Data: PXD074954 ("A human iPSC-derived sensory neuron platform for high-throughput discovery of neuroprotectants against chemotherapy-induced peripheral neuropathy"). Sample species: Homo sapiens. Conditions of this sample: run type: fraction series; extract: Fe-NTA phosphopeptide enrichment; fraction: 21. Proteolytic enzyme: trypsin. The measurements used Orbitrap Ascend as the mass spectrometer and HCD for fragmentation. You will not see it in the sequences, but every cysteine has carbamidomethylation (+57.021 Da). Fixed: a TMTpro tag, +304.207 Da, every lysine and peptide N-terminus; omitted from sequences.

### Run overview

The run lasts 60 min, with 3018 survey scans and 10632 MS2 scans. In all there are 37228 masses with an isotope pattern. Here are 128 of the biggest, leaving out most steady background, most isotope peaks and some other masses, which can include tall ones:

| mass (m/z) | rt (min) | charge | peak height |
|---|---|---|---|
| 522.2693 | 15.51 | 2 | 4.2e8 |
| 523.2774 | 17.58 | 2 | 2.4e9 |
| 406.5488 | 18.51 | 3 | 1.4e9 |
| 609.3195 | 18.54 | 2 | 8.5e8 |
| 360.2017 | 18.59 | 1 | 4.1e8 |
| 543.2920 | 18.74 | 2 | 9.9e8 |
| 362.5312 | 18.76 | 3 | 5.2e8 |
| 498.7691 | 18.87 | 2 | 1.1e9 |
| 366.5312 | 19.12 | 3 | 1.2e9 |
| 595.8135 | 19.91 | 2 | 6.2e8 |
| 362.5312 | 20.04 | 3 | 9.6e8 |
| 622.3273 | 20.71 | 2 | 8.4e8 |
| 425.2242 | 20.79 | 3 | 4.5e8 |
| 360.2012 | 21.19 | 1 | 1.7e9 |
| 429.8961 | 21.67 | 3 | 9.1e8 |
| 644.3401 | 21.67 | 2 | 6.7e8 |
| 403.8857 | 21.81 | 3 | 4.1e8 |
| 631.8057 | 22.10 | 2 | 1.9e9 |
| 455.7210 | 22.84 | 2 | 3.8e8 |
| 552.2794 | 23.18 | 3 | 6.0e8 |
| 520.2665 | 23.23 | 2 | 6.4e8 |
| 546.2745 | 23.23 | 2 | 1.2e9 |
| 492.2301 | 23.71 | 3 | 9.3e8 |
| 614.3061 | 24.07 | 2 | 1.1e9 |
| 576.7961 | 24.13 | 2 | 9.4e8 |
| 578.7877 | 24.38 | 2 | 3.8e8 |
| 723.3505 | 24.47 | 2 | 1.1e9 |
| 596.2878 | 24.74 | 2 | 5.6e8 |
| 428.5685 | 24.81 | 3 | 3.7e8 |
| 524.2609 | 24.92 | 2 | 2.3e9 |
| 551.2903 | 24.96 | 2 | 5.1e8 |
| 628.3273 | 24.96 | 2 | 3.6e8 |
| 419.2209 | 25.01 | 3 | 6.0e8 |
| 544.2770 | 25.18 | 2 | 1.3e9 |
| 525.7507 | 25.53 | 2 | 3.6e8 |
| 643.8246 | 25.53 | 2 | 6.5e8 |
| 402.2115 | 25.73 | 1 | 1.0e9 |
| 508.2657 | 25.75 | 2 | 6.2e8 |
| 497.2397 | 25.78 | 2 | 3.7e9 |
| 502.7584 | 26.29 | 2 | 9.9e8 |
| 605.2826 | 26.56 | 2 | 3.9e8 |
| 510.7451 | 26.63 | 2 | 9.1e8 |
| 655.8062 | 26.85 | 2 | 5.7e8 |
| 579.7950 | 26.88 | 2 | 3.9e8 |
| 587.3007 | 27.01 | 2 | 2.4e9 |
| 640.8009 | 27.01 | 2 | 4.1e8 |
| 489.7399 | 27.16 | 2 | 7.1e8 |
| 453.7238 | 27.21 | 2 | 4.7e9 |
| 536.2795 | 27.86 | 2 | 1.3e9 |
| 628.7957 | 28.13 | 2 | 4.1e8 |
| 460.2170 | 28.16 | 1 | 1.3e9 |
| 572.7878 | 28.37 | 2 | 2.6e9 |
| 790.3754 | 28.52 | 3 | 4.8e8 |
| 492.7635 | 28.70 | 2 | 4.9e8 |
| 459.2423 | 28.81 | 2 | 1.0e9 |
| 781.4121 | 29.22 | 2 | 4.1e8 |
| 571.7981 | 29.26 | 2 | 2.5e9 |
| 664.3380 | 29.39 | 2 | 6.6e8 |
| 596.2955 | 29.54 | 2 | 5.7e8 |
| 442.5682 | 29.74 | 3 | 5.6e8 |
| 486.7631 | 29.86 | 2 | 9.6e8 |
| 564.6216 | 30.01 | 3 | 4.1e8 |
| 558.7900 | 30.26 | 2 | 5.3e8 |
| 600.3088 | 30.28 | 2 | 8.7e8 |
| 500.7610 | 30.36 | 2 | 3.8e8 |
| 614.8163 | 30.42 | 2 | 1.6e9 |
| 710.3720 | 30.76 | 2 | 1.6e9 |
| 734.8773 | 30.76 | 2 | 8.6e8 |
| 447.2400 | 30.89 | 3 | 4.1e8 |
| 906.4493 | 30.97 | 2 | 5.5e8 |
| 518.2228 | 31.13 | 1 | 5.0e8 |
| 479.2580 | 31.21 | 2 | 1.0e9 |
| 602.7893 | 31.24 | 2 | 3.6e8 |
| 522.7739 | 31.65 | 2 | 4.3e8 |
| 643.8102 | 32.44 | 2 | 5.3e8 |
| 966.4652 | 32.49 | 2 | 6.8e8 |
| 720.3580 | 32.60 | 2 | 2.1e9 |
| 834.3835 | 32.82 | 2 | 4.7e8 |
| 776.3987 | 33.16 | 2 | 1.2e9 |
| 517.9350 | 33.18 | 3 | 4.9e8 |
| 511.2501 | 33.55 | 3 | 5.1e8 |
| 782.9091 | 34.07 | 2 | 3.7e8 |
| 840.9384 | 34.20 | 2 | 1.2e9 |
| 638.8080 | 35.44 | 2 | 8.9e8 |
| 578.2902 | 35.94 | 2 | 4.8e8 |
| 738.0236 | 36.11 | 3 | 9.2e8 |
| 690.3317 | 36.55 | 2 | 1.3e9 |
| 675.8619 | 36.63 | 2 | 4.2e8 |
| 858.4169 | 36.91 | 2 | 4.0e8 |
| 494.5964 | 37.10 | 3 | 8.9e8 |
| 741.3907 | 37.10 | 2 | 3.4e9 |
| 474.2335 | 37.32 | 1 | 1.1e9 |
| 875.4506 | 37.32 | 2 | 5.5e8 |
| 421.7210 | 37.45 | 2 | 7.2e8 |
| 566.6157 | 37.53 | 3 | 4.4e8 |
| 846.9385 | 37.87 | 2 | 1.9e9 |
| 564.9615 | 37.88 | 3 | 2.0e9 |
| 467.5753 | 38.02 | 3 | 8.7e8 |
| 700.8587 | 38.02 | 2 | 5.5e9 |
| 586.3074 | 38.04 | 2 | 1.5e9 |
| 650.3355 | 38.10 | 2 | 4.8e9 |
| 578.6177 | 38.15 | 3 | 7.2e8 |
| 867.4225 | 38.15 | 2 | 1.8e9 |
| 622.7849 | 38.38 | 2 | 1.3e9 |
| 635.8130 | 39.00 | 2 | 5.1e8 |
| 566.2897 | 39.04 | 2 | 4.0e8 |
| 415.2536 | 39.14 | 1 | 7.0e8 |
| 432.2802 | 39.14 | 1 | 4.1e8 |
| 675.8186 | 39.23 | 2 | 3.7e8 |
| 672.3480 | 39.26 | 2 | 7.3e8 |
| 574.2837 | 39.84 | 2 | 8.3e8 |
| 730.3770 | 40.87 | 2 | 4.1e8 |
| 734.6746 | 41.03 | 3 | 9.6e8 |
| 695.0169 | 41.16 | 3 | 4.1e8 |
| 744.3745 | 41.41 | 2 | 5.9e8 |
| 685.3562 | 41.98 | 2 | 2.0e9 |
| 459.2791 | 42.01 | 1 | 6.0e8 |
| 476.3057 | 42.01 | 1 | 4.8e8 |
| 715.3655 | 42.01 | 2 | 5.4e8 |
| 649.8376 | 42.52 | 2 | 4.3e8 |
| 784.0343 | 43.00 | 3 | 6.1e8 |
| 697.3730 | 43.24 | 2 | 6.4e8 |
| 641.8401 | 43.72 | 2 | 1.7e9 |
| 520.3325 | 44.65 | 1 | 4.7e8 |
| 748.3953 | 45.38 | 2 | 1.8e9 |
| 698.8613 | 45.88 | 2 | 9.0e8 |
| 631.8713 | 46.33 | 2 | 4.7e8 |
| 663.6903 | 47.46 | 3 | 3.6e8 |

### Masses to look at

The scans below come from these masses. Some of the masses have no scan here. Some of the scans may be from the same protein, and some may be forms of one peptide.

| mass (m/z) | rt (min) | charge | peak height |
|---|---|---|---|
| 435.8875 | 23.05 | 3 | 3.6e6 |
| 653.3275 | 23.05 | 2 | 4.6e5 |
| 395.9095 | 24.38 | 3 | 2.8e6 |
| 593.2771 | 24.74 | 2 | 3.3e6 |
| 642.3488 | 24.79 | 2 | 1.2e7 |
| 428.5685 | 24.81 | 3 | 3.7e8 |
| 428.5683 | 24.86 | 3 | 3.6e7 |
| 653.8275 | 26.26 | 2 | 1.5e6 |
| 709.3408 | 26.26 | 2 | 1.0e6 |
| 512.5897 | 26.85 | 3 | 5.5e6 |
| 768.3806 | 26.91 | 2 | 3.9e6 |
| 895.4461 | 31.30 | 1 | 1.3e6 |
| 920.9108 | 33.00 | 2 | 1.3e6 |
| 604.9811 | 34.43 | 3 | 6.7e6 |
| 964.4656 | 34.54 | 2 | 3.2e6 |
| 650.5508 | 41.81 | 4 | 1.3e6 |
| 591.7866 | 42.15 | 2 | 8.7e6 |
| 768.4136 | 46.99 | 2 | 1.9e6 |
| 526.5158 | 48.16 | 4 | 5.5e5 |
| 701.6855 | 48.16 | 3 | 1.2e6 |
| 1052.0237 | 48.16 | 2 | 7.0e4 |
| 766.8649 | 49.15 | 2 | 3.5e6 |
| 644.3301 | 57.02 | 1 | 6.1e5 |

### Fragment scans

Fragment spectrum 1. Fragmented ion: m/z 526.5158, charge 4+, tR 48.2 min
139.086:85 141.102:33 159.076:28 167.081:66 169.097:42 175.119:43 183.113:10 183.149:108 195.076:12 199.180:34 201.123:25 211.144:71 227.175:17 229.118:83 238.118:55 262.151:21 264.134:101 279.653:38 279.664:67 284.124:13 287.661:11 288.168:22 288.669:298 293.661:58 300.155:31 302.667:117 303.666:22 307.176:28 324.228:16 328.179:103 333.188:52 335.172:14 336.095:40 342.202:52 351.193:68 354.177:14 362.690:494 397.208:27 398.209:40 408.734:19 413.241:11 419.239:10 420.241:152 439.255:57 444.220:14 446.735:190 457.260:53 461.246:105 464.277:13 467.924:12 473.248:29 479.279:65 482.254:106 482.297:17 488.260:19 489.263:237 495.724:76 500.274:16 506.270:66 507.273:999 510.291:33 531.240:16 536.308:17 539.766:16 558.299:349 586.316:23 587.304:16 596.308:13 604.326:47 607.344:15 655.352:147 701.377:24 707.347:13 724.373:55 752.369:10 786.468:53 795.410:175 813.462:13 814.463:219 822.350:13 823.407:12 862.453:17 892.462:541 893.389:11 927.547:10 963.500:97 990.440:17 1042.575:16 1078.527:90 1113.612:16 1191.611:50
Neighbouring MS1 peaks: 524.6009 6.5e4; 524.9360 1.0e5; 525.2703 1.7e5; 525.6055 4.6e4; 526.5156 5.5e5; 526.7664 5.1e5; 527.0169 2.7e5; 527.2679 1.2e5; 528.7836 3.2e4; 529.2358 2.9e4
Ion assignments: 175.12 y1 +R | 262.15 y2 +S | 333.19 y3 +A | 461.25 y4 +Q | 558.30 y5 +P | 279.65 y5^2 | 655.35 y6 +P | 328.18 y6^2 | 822.35 y7 +S(ph) | 893.39 y8 +A | 990.44 y9 +P | 495.72 y9^2 | 531.24 y10^2 +A | 420.24 b1 +D | 507.27 b2 +S | 604.33 b3 +P | 701.38 b4 +P | 814.46 b5 +L | 927.55 b6 +L | 1042.58 b7 +D | 1113.61 b8 +A | 444.22 y4-17 | 724.37 y7-98 | 362.69 y7-98^2 | 795.41 y8-98 | 398.21 y8-98^2 | 892.46 y9-98 | 446.74 y9-98^2 | 963.50 y10-98 | 482.25 y10-98^2 | 1078.53 y11-98 | 539.77 y11-98^2 | 1191.61 y12-98 | 596.31 y12-98^2 | 489.26 b2-18 | 586.32 b3-18 | 479.28 a2 | 786.47 a5 | 141.10 int(AP-28) | 159.08 int(AS) | 169.10 int(AP) | 183.15 int(PL-28) | 199.18 int(LL-28) | 201.12 int(LD-28) | 211.14 int(PL) | 227.18 int(LL) | 229.12 int(LD) | 284.12 int(DAP) | 300.16 int(LDA) | 324.23 int(PLL) | 336.10 int(PAS(ph)) | 342.20 int(LLD) | 397.21 int(LDAP) | 413.24 int(LLDA) | 439.26 int(PLLD) | 510.29 int(PLLDA) | 536.31 int(PPLLD) | 607.34 int(PPLLDA)
Possible sequences:
* DSPPLLDAPAS(ph)PPQASR: secure

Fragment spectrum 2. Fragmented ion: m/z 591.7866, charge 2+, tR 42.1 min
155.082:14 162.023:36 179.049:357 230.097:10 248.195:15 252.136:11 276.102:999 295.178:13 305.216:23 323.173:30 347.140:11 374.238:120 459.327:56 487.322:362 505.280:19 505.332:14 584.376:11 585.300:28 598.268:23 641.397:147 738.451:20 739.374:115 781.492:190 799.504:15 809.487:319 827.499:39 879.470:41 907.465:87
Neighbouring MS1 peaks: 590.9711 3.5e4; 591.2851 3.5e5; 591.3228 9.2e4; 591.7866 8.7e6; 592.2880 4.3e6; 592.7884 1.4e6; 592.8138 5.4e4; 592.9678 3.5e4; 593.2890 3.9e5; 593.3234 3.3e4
Ion assignments: 179.05 y1 +C | 276.10 y2 +P | 347.14 y3 +A | 598.27 y6 +PGP | 585.30 b2 +S(ph)L | 739.37 b4 +PG | 907.47 b6 +PA | 487.32 b2-98 | 584.38 b3-98 | 641.40 b4-98 | 738.45 b5-98 | 809.49 b6-98 | 879.47 a6 | 155.08 int(PG) | 252.14 int(PGP) | 323.17 int(PGPA) | 305.22 cleaved tag
Possible sequences:
* S(ph)LPGPAPC: probable

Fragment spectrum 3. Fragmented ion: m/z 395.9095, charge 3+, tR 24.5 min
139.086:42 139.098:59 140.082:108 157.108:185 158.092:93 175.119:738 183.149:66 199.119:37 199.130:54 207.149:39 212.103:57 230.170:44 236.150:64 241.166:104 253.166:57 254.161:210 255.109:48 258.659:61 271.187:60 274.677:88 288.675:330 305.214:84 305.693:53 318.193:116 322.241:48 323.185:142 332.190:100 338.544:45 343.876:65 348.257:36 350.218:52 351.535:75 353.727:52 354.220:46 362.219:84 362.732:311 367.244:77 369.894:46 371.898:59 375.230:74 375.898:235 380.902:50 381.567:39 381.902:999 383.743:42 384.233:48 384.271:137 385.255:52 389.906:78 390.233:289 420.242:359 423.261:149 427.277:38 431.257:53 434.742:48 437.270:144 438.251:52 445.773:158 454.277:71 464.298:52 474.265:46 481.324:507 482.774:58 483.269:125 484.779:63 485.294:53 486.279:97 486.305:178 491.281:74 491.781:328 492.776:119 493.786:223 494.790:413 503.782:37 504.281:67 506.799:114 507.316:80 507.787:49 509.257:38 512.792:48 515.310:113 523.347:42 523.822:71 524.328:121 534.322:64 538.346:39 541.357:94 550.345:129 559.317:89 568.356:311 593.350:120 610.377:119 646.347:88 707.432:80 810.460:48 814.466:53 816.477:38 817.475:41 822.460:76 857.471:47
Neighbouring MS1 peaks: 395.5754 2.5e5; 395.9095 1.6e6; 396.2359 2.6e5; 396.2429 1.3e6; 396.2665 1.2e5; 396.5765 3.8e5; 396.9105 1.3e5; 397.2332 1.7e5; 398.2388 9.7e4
Ion assignments: none made
Possible sequences: unknown

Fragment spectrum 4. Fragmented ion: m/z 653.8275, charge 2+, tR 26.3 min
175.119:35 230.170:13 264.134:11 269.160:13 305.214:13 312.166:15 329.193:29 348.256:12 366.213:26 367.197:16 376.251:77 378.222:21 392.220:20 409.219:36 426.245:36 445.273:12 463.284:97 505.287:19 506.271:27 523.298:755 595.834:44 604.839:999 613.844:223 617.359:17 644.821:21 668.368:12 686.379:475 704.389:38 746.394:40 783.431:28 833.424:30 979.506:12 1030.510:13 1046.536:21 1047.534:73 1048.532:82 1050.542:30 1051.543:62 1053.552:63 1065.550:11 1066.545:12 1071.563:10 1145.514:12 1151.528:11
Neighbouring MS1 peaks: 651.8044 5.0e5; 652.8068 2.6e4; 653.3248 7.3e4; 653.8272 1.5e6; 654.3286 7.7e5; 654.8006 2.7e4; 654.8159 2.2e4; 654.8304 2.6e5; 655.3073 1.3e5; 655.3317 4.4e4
Ion assignments: 175.12 y1 +R | 329.19 y3 +PG | 426.25 y4 +P | 523.30 y5 +P | 376.25 b1 +A | 463.28 b2 +S | 617.36 b4 +PG | 312.17 y3-17 | 409.22 y4-17 | 506.27 y5-17 | 746.39 y8-98 | 833.42 y9-98 | 445.27 b2-18 | 686.38 b5-98 | 783.43 b6-98 | 348.26 a1 | 604.84 precursor-98^2 | 644.82 precursor-18^2 | 305.21 cleaved tag
Possible sequences:
* ASPGS(ph)PPPGR: secure

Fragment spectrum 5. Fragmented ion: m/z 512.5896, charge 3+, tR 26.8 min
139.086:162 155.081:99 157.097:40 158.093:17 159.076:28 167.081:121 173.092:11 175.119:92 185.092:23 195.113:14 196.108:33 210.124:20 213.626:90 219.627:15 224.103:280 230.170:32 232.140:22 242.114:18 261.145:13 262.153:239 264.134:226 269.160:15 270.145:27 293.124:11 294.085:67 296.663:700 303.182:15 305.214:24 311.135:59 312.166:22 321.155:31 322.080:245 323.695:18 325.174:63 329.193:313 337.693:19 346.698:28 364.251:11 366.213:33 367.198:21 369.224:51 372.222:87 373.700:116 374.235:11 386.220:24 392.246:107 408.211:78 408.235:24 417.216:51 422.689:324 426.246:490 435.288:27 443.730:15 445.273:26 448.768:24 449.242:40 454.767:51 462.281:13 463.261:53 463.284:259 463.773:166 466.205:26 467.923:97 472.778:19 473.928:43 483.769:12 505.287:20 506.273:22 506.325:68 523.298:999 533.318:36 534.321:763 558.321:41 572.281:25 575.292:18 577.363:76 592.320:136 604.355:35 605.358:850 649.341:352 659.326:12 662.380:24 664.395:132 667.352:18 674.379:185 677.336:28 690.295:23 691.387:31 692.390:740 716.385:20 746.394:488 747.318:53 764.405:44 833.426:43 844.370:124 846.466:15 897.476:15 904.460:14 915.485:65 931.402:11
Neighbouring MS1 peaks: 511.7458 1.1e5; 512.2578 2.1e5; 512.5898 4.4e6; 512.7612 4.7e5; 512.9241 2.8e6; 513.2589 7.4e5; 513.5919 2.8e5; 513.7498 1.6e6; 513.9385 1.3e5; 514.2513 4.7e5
Compared with scan 4, the neutral mass is about 229.11 Da heavier. Recurring here: that scan's y1, y3, y4 and y5. Shifted by that mass: scan 4's b1 to 605.36 (b4 here), b2 to 692.39 (b5 here), b4 to 846.47 (b7 here).
Ion assignments: 175.12 y1 +R | 232.14 y2 +G | 329.19 y3 +P | 426.25 y4 +P | 213.63 y4^2 | 523.30 y5 +P | 262.15 y5^2 | 690.30 y6 +S(ph) | 747.32 y7 +G | 844.37 y8 +P | 422.69 y8^2 | 931.40 y9 +S | 466.21 y9^2 | 392.25 b1 +S | 463.28 b2 +A | 534.32 b3 +A | 605.36 b4 +A | 692.39 b5 +S | 846.47 b7 +PG | 158.09 y1-17 | 312.17 y3-17 | 408.24 y4-18 | 506.27 y5-17 | 592.32 y6-98 | 296.66 y6-98^2 | 649.34 y7-98 | 325.17 y7-98^2 | 746.39 y8-98 | 373.70 y8-98^2 | 833.43 y9-98 | 417.22 y9-98^2 | 904.46 y10-98 | 445.27 b2-18 | 674.38 b5-18 | 915.49 b8-98 | 364.25 a1 | 435.29 a2 | 506.33 a3 | 577.36 a4 | 664.40 a5 | 155.08 int(PG) | 157.10 int(SP-28) | 159.08 int(AS) | 167.08 int(SP-18) | 185.09 int(SP) | 195.11 int(PP) | 224.10 int(SPG-18) | 242.11 int(SPG) | 322.08 int(PGS(ph)) | 305.21 cleaved tag
Possible sequences:
* SAAASPGS(ph)PPPGR: secure

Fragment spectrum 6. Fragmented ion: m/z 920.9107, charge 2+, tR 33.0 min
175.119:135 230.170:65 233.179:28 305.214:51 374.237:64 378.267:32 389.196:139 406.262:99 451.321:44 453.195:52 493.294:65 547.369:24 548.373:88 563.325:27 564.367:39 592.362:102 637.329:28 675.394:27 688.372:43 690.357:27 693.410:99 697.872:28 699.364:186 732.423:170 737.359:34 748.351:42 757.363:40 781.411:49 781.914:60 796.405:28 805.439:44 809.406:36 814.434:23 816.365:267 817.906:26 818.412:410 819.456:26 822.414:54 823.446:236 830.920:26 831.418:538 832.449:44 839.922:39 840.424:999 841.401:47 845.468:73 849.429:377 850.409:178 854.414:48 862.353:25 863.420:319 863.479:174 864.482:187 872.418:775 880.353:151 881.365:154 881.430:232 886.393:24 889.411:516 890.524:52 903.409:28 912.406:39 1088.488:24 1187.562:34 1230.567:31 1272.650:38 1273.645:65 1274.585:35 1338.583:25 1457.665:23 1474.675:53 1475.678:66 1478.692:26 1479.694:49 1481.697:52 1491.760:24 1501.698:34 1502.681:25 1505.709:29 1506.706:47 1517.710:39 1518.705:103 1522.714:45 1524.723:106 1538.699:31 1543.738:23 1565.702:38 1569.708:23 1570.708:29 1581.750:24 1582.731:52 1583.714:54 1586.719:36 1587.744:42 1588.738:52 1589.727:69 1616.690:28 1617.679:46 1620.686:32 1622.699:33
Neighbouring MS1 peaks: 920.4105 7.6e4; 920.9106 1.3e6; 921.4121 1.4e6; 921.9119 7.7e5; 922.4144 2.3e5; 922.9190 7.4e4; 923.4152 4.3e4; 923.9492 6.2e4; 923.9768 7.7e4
Ion assignments: 175.12 y1 +R | 453.20 y3 +MM(ox) | 406.26 b1 +T | 493.29 b2 +S | 592.36 b3 +V | 693.41 b4 +T | 389.20 y3-64 | 816.37 y7-64 | 862.35 y7-18 | 675.39 b4-18 | 863.48 b6-98 | 378.27 a1 | 564.37 a3 | 912.41 precursor-17^2 | 305.21 cleaved tag | 864.48 b6-98 M+1
Possible sequences:
* TSVTTS(ph)PQSDMM(ox)R: uncertain
* TSVTTS(ph)PQSDM(ox)MR: uncertain
* TSVTT(ph)SPQSDM(ox)MR: outside chance

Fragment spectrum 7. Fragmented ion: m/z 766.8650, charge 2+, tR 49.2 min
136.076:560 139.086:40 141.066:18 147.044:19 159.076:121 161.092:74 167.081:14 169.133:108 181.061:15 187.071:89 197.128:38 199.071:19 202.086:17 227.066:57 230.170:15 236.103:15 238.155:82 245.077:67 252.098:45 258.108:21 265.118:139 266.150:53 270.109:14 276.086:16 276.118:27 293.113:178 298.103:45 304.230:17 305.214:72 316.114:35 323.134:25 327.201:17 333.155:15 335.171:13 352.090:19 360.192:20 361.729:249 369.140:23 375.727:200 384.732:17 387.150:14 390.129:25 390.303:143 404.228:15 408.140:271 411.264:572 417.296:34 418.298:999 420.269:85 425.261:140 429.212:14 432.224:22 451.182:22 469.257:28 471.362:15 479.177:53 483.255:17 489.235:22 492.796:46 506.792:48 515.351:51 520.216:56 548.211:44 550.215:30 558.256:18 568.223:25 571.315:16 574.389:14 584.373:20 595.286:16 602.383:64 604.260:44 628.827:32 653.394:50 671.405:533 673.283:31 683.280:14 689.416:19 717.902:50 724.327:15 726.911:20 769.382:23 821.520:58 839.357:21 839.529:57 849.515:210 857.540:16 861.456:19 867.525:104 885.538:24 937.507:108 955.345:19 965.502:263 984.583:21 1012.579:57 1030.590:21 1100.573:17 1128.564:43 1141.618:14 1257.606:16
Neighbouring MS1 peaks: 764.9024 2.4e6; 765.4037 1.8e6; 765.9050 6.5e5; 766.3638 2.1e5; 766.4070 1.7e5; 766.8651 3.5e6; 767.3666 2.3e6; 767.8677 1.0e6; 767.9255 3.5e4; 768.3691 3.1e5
Ion assignments: 161.09 y2 +AA | 276.12 y3 +D | 568.22 y5 +YE | 418.30 b1 +L | 515.35 b2 +P | 602.38 b3 +S | 769.38 b4 +S(ph) | 965.50 b6 +PV | 1128.56 b7 +Y | 1257.61 b8 +E | 258.11 y3-18 | 387.15 y4-18 | 550.22 y5-18 | 584.37 b3-18 | 671.41 b4-98 | 867.53 b6-98 | 1030.59 b7-98 | 390.30 a1 | 574.39 a3 | 937.51 a6 | 1100.57 a7 | 159.08 int(DA-28) | 169.13 int(PV-28) | 187.07 int(DA) | 197.13 int(PV) | 227.07 int(ED-18) | 245.08 int(ED) | 265.12 int(YE-28) | 293.11 int(YE) | 298.10 int(EDA-18) | 316.11 int(EDA) | 352.09 int(PSS(ph)) | 360.19 int(PVY) | 390.13 int(YED-18) | 408.14 int(YED) | 479.18 int(YEDA) | 489.24 int(PVYE) | 548.21 int(PSS(ph)PV) | 604.26 int(PVYED) | 136.08 Imm-Y | 305.21 cleaved tag
Possible sequences:
* LPSS(ph)PVYEDAA: secure

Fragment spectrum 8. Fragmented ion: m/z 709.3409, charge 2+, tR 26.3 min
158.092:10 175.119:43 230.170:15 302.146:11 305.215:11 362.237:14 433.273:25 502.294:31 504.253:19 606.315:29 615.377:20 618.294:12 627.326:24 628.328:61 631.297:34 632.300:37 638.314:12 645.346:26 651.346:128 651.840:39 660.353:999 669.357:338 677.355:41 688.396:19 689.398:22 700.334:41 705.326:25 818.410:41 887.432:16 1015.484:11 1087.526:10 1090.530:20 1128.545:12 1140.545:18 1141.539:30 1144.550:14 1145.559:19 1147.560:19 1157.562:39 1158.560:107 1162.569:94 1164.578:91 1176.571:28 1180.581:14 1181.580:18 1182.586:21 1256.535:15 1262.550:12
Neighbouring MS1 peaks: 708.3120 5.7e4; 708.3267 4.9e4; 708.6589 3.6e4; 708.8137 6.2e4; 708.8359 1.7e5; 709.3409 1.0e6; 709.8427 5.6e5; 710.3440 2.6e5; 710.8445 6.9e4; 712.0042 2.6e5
Ion assignments: 175.12 y1 +R | 504.25 y5 | 618.29 y6 +N | 705.33 y7 +S | 818.41 y8 +L | 362.24 b1 +G | 433.27 b2 +A | 158.09 y1-17 | 302.15 y3-17 | 887.43 y9-98 | 502.29 b3-98 | 615.38 b4-98 | 660.35 precursor-98^2 | 700.33 precursor-18^2 | 305.22 cleaved tag
Possible sequences:
* GAS(ph)LSNGQGSR: secure

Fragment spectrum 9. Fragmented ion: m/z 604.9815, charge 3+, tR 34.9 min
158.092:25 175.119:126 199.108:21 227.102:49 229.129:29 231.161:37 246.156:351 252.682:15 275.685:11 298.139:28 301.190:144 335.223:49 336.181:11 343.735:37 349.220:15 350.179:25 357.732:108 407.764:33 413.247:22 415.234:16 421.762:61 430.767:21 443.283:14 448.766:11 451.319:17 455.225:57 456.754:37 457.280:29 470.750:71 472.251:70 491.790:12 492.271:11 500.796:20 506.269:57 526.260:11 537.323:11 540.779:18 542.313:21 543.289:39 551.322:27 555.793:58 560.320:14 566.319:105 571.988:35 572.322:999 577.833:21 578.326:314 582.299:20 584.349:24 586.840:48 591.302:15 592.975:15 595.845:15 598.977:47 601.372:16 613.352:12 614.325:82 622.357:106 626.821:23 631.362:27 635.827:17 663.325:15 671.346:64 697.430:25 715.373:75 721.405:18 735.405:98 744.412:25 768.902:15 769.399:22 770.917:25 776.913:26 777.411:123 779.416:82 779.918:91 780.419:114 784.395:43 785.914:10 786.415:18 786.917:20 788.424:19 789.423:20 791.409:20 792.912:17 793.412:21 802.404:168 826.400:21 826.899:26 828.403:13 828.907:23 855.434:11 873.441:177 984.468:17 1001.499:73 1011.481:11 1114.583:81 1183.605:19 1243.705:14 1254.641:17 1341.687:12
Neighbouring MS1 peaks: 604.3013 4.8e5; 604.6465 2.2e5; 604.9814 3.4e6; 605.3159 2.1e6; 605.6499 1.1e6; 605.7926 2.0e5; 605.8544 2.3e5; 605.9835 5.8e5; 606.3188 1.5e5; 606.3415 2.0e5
Ion assignments: 175.12 y1 +R | 246.16 y2 +A | 472.25 y4 +PE | 543.29 y5 +A | 614.33 y6 +A | 715.37 y7 +T | 802.40 y8 +S | 873.44 y9 +A | 1001.50 y10 +Q | 1114.58 y11 +L | 231.16 b1^2 +R | 350.18 b3^2 +AS(ph) | 470.75 b5^2 +LQ | 506.27 b6^2 +A | 635.83 b9^2 +STA | 1341.69 b10 +A | 671.35 b10^2 | 784.40 b12^2 +PE | 158.09 y1-17 | 229.13 y2-17 | 455.23 y4-17 | 526.26 y5-17 | 855.43 y9-18 | 984.47 y10-17 | 1183.61 y12-98 | 1254.64 y13-98 | 601.37 b3-98 | 301.19 b3-98^2 | 357.73 b4-98^2 | 421.76 b5-98^2 | 457.28 b6-98^2 | 500.80 b7-98^2 | 540.78 b7-18^2 | 551.32 b8-98^2 | 591.30 b8-18^2 | 586.84 b9-98^2 | 626.82 b9-18^2 | 1243.71 b10-98 | 622.36 b10-98^2 | 735.41 b12-98^2 | 770.92 b13-98^2 | 572.32 precursor-98^3 | 598.98 precursor-18^3 | 199.11 int(PE-28) | 227.10 int(PE) | 298.14 int(APE)
Possible sequences:
* RAS(ph)LQASTAAPEAR: secure

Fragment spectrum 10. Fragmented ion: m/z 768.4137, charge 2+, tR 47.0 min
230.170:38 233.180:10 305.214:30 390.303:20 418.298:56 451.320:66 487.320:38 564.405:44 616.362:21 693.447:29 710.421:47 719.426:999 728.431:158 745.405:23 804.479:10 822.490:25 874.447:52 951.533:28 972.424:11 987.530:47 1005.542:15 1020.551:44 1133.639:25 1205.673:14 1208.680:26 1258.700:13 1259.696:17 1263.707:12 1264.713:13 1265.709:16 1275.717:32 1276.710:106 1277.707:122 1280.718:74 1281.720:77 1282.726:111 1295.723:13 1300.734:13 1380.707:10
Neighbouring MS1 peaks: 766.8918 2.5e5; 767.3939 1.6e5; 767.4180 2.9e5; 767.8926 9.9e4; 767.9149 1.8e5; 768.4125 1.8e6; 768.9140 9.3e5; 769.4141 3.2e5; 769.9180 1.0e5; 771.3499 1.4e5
Ion assignments: 451.32 y1 +K | 564.41 y2 +L | 693.45 y3 +E | 822.49 y4 +E | 951.53 y5 +E | 418.30 b1 +L | 972.42 b5 | 804.48 y4-18 | 1020.55 y6-98 | 487.32 b2-98 | 616.36 b3-98 | 745.41 b4-98 | 874.45 b5-98 | 987.53 b6-98 | 390.30 a1 | 719.43 precursor-98^2 | 305.21 cleaved tag
Possible sequences:
* LS(ph)EEELK: uncertain
* IS(ph)EEEIK: uncertain

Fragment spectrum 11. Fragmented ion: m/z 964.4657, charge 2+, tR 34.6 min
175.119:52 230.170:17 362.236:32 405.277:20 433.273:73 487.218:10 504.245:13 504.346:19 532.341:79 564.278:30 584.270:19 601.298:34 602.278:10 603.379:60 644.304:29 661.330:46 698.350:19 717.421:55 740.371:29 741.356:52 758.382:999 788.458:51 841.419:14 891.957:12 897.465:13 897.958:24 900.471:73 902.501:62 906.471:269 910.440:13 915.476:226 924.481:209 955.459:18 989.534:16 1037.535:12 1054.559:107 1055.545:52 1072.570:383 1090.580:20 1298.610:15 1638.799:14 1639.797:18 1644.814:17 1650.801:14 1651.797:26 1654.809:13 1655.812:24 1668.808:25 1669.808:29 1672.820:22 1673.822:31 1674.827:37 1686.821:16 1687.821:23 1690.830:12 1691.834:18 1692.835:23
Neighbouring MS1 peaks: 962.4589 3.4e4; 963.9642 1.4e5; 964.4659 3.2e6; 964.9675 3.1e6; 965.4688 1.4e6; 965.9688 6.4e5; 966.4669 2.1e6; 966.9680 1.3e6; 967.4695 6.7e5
Ion assignments: 175.12 y1 +R | 564.28 y4 +PYE | 661.33 y5 +P | 758.38 y6 +P | 362.24 b1 +G | 433.27 b2 +A | 532.34 b3 +V | 603.38 b4 +A | 717.42 b5 +N | 788.46 b6 +A | 902.50 b7 +N | 989.53 b8 +S | 644.30 y5-17 | 740.37 y6-18 | 741.36 y6-17 | 841.42 y7-98 | 1298.61 y12-98 | 1072.57 b9-98 | 405.28 a2 | 504.35 a3 | 915.48 precursor-98^2 | 955.46 precursor-18^2 | 487.22 int(PPYE) | 584.27 int(PPPYE)
Possible sequences:
* GAVANANST(ph)PPPYER: secure

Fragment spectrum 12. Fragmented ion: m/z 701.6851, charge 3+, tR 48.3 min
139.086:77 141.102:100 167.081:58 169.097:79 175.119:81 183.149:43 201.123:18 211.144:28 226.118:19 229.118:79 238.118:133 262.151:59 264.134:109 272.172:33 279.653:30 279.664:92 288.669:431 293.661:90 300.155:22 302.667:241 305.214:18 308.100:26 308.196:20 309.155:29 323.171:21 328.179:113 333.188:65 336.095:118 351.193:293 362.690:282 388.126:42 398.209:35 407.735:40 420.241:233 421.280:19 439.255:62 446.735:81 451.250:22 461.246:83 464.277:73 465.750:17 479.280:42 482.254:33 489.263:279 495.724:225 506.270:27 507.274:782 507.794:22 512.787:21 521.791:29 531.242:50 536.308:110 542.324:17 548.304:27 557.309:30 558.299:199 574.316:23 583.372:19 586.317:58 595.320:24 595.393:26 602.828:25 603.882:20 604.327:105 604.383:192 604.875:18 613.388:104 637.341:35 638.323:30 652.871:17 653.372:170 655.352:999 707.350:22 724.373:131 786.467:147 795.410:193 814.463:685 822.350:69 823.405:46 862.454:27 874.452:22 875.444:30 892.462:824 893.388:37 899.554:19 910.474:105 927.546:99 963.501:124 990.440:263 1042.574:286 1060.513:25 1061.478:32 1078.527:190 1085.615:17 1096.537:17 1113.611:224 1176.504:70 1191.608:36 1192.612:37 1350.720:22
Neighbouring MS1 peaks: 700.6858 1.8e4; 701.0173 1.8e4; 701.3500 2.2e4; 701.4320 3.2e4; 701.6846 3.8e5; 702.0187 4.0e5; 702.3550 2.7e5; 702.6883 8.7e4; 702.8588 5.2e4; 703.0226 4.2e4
Same neutral mass as scan 1, at another charge and at about the same time. Recurring here: that scan's y5^2, y6, y6^2, y7, y8, y9, y9^2 and y10^2.
Ion assignments: 175.12 y1 +R | 262.15 y2 +S | 333.19 y3 +A | 461.25 y4 +Q | 558.30 y5 +P | 279.65 y5^2 | 655.35 y6 +P | 328.18 y6^2 | 822.35 y7 +S(ph) | 893.39 y8 +A | 990.44 y9 +P | 495.72 y9^2 | 1061.48 y10 +A | 531.24 y10^2 | 1176.50 y11 +D | 420.24 b1 +D | 507.27 b2 +S | 604.33 b3 +P | 814.46 b5 +PL | 927.55 b6 +L | 1042.57 b7 +D | 1113.61 b8 +A | 637.34 y6-18 | 638.32 y6-17 | 724.37 y7-98 | 362.69 y7-98^2 | 795.41 y8-98 | 398.21 y8-98^2 | 892.46 y9-98 | 446.74 y9-98^2 | 963.50 y10-98 | 482.25 y10-98^2 | 1078.53 y11-98 | 1191.61 y12-98 | 489.26 b2-18 | 586.32 b3-18 | 1350.72 b11-98 | 479.28 a2 | 786.47 a5 | 899.55 a6 | 1085.62 a8 | 141.10 int(AP-28) | 169.10 int(AP) | 183.15 int(PL-28) | 201.12 int(LD-28) | 211.14 int(PL) | 226.12 int(PQ) | 229.12 int(LD) | 300.16 int(LDA) | 308.20 int(PPL) | 323.17 int(PPQ) | 336.10 int(PAS(ph)) | 421.28 int(PPLL) | 439.26 int(PLLD) | 536.31 int(PPLLD) | 305.21 cleaved tag | 1192.61 y12-98 M+1
Possible sequences:
* DSPPLLDAPAS(ph)PPQASR: secure

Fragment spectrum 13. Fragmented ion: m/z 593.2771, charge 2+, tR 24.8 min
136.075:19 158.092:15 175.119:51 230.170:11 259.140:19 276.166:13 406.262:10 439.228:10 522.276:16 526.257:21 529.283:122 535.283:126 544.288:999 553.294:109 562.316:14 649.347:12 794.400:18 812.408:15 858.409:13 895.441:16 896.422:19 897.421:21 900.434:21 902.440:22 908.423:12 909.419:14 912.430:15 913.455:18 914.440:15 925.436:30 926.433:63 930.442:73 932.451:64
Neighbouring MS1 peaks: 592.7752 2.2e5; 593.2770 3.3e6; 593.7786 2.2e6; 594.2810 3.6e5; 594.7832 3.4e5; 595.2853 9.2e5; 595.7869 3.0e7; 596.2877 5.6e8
Ion assignments: 175.12 y1 +R | 276.17 y2 +T | 439.23 y3 +Y | 526.26 y4 +S | 406.26 b1 +T | 158.09 y1-17 | 259.14 y2-17 | 562.32 b3-98 | 649.35 b4-98 | 812.41 b5-98 | 913.46 b6-98 | 544.29 precursor-98^2 | 136.08 Imm-Y
Possible sequences:
* TS(ph)SSYTR: uncertain
* TSS(ph)SYTR: uncertain

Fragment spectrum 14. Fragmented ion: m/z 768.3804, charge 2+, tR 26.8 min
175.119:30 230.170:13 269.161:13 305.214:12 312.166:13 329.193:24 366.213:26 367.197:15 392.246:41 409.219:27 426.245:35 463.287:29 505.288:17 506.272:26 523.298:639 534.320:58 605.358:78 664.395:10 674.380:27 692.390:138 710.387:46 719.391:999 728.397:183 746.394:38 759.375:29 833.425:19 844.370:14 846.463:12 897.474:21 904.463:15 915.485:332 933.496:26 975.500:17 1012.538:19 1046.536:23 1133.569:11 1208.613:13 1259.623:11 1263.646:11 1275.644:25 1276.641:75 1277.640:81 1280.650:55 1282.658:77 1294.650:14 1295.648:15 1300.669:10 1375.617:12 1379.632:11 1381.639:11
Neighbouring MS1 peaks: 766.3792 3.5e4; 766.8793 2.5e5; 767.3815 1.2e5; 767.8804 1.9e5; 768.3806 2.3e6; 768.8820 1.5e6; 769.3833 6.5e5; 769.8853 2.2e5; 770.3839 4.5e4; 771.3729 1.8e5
Same neutral mass as scan 5, in a different charge state and at about the same time. Recurring here: that scan's b4, b5, b7, y1, y3, y4, y5 and y8.
Ion assignments: 175.12 y1 +R | 329.19 y3 +PG | 426.25 y4 +P | 523.30 y5 +P | 844.37 y8 +PGS(ph) | 392.25 b1 +S | 463.29 b2 +A | 534.32 b3 +A | 605.36 b4 +A | 692.39 b5 +S | 846.46 b7 +PG | 312.17 y3-17 | 409.22 y4-17 | 506.27 y5-17 | 746.39 y8-98 | 833.43 y9-98 | 904.46 y10-98 | 975.50 y11-98 | 1046.54 y12-98 | 674.38 b5-18 | 915.49 b8-98 | 1012.54 b9-98 | 664.40 a5 | 719.39 precursor-98^2 | 759.38 precursor-18^2 | 305.21 cleaved tag
Possible sequences:
* SAAASPGS(ph)PPPGR: secure

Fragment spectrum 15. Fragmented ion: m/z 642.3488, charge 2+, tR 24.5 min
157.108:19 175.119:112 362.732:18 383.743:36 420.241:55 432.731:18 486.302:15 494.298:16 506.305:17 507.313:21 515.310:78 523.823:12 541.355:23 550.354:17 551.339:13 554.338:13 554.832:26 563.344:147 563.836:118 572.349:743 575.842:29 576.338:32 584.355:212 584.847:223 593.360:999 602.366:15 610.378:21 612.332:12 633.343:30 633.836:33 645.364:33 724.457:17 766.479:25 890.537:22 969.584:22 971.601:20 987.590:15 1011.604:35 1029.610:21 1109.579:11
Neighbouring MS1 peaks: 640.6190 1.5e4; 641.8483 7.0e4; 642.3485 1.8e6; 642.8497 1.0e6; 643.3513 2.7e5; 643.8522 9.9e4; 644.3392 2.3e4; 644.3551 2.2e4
Ion assignments: 175.12 y1 +R | 541.36 y4 +PLR | 432.73 y6^2 +RS(ph) | 420.24 b1 +D | 576.34 b2 +R | 1109.58 b6 | 157.11 y1-18 | 610.38 y5-98 | 766.48 y6-98 | 383.74 y6-98^2 | 645.36 b3-98 | 1011.60 b6-98 | 506.31 b6-98^2 | 593.36 precursor-98^2 | 633.34 precursor-18^2 | 633.84 precursor-17^2
Possible sequences:
* DRS(ph)PLRR: probable

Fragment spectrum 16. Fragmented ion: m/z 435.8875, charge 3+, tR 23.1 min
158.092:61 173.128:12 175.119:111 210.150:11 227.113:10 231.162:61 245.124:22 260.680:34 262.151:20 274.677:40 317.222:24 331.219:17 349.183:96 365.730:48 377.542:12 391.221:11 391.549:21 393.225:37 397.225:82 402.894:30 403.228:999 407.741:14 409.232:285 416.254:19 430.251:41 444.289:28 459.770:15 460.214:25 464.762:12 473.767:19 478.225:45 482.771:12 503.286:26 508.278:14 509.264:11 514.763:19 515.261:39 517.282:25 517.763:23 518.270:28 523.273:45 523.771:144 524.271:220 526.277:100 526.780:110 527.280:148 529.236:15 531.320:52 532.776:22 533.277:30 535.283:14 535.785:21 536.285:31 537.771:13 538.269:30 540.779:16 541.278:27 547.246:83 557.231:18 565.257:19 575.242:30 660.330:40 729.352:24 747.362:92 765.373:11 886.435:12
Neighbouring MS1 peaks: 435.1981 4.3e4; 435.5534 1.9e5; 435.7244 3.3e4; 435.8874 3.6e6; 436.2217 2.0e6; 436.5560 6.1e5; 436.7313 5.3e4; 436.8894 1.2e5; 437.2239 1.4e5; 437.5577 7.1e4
Ion assignments: 175.12 y1 +R | 262.15 y2 +S | 349.18 y3 +S | 478.23 y4 +E | 231.16 b1^2 +R | 274.68 b2^2 +S | 331.22 b3^2 +I | 158.09 y1-17 | 245.12 y2-17 | 460.21 y4-18 | 547.25 y5-98 | 660.33 y6-98 | 747.36 y7-98 | 531.32 b2-17 | 365.73 b4-98^2 | 430.25 b5-98^2 | 473.77 b6-98^2 | 517.28 b7-98^2 | 403.23 precursor-98^3
Possible sequences:
* RSIS(ph)ESSR: secure

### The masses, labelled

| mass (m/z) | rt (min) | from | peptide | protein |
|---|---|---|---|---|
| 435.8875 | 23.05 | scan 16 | RSIS(ph)ESSR | PNN |
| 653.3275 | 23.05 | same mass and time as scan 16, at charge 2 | RSIS(ph)ESSR | PNN |
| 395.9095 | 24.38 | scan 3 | unknown | - |
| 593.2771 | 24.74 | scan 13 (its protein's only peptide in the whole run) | TS(ph)SSYTR (site uncertain) | PPP1R12A (rests on one peptide) |
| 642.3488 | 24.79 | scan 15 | DRS(ph)PLRR | RBM14 (or a close relative) |
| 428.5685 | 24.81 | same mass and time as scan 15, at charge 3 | DRS(ph)PLRR | RBM14 (or a close relative) |
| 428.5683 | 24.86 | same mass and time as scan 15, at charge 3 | DRS(ph)PLRR | RBM14 (or a close relative) |
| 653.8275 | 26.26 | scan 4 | ASPGS(ph)PPPGR | STK32C |
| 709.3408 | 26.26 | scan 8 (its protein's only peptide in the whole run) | GAS(ph)LSNGQGSR | NCK2 (rests on one peptide) |
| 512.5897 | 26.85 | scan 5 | SAAASPGS(ph)PPPGR | STK32C |
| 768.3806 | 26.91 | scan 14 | SAAASPGS(ph)PPPGR | STK32C |
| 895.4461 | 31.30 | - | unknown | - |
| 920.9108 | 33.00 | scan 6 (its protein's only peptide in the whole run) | TSVTTS(ph)PQSDMM(ox)R (site uncertain) | MCM3AP (rests on one peptide) |
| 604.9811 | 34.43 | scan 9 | RAS(ph)LQASTAAPEAR | AMPD2 |
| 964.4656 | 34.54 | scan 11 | GAVANANST(ph)PPPYER | RBM14 |
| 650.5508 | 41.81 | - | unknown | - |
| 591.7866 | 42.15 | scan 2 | S(ph)LPGPAPC | AMPD2 |
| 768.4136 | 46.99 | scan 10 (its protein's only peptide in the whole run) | LS(ph)EEELK (I or L uncertain) | PCLO (or a close relative) (rests on one peptide) |
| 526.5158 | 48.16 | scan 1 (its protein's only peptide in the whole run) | DSPPLLDAPAS(ph)PPQASR | PITPNM3 (rests on one peptide) |
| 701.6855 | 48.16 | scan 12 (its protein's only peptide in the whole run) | DSPPLLDAPAS(ph)PPQASR | PITPNM3 (rests on one peptide) |
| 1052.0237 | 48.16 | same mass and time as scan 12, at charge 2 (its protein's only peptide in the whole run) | DSPPLLDAPAS(ph)PPQASR | PITPNM3 (rests on one peptide) |
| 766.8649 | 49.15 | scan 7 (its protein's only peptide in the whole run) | LPSS(ph)PVYEDAA | CTTN (rests on one peptide) |
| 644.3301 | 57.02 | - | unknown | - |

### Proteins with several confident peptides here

- Scans 2 and 9: 2 peptides of AMP deaminase 2 (AMPD2, Q01433). These scans cover residues 20-33 and 46-53 of its 825 residues.
- Scans 4, 5 and 14: 2 peptides of Serine/threonine-protein kinase 32C (STK32C, Q86UX6). These scans cover residues 11-23 of its 486 residues.
- Scans 11 and 15: 2 peptides of RNA-binding protein 14 (RBM14, Q96PK6). These scans cover residues 213-219 and 564-578 of its 669 residues. 1 of the peptides could also come from a close relative.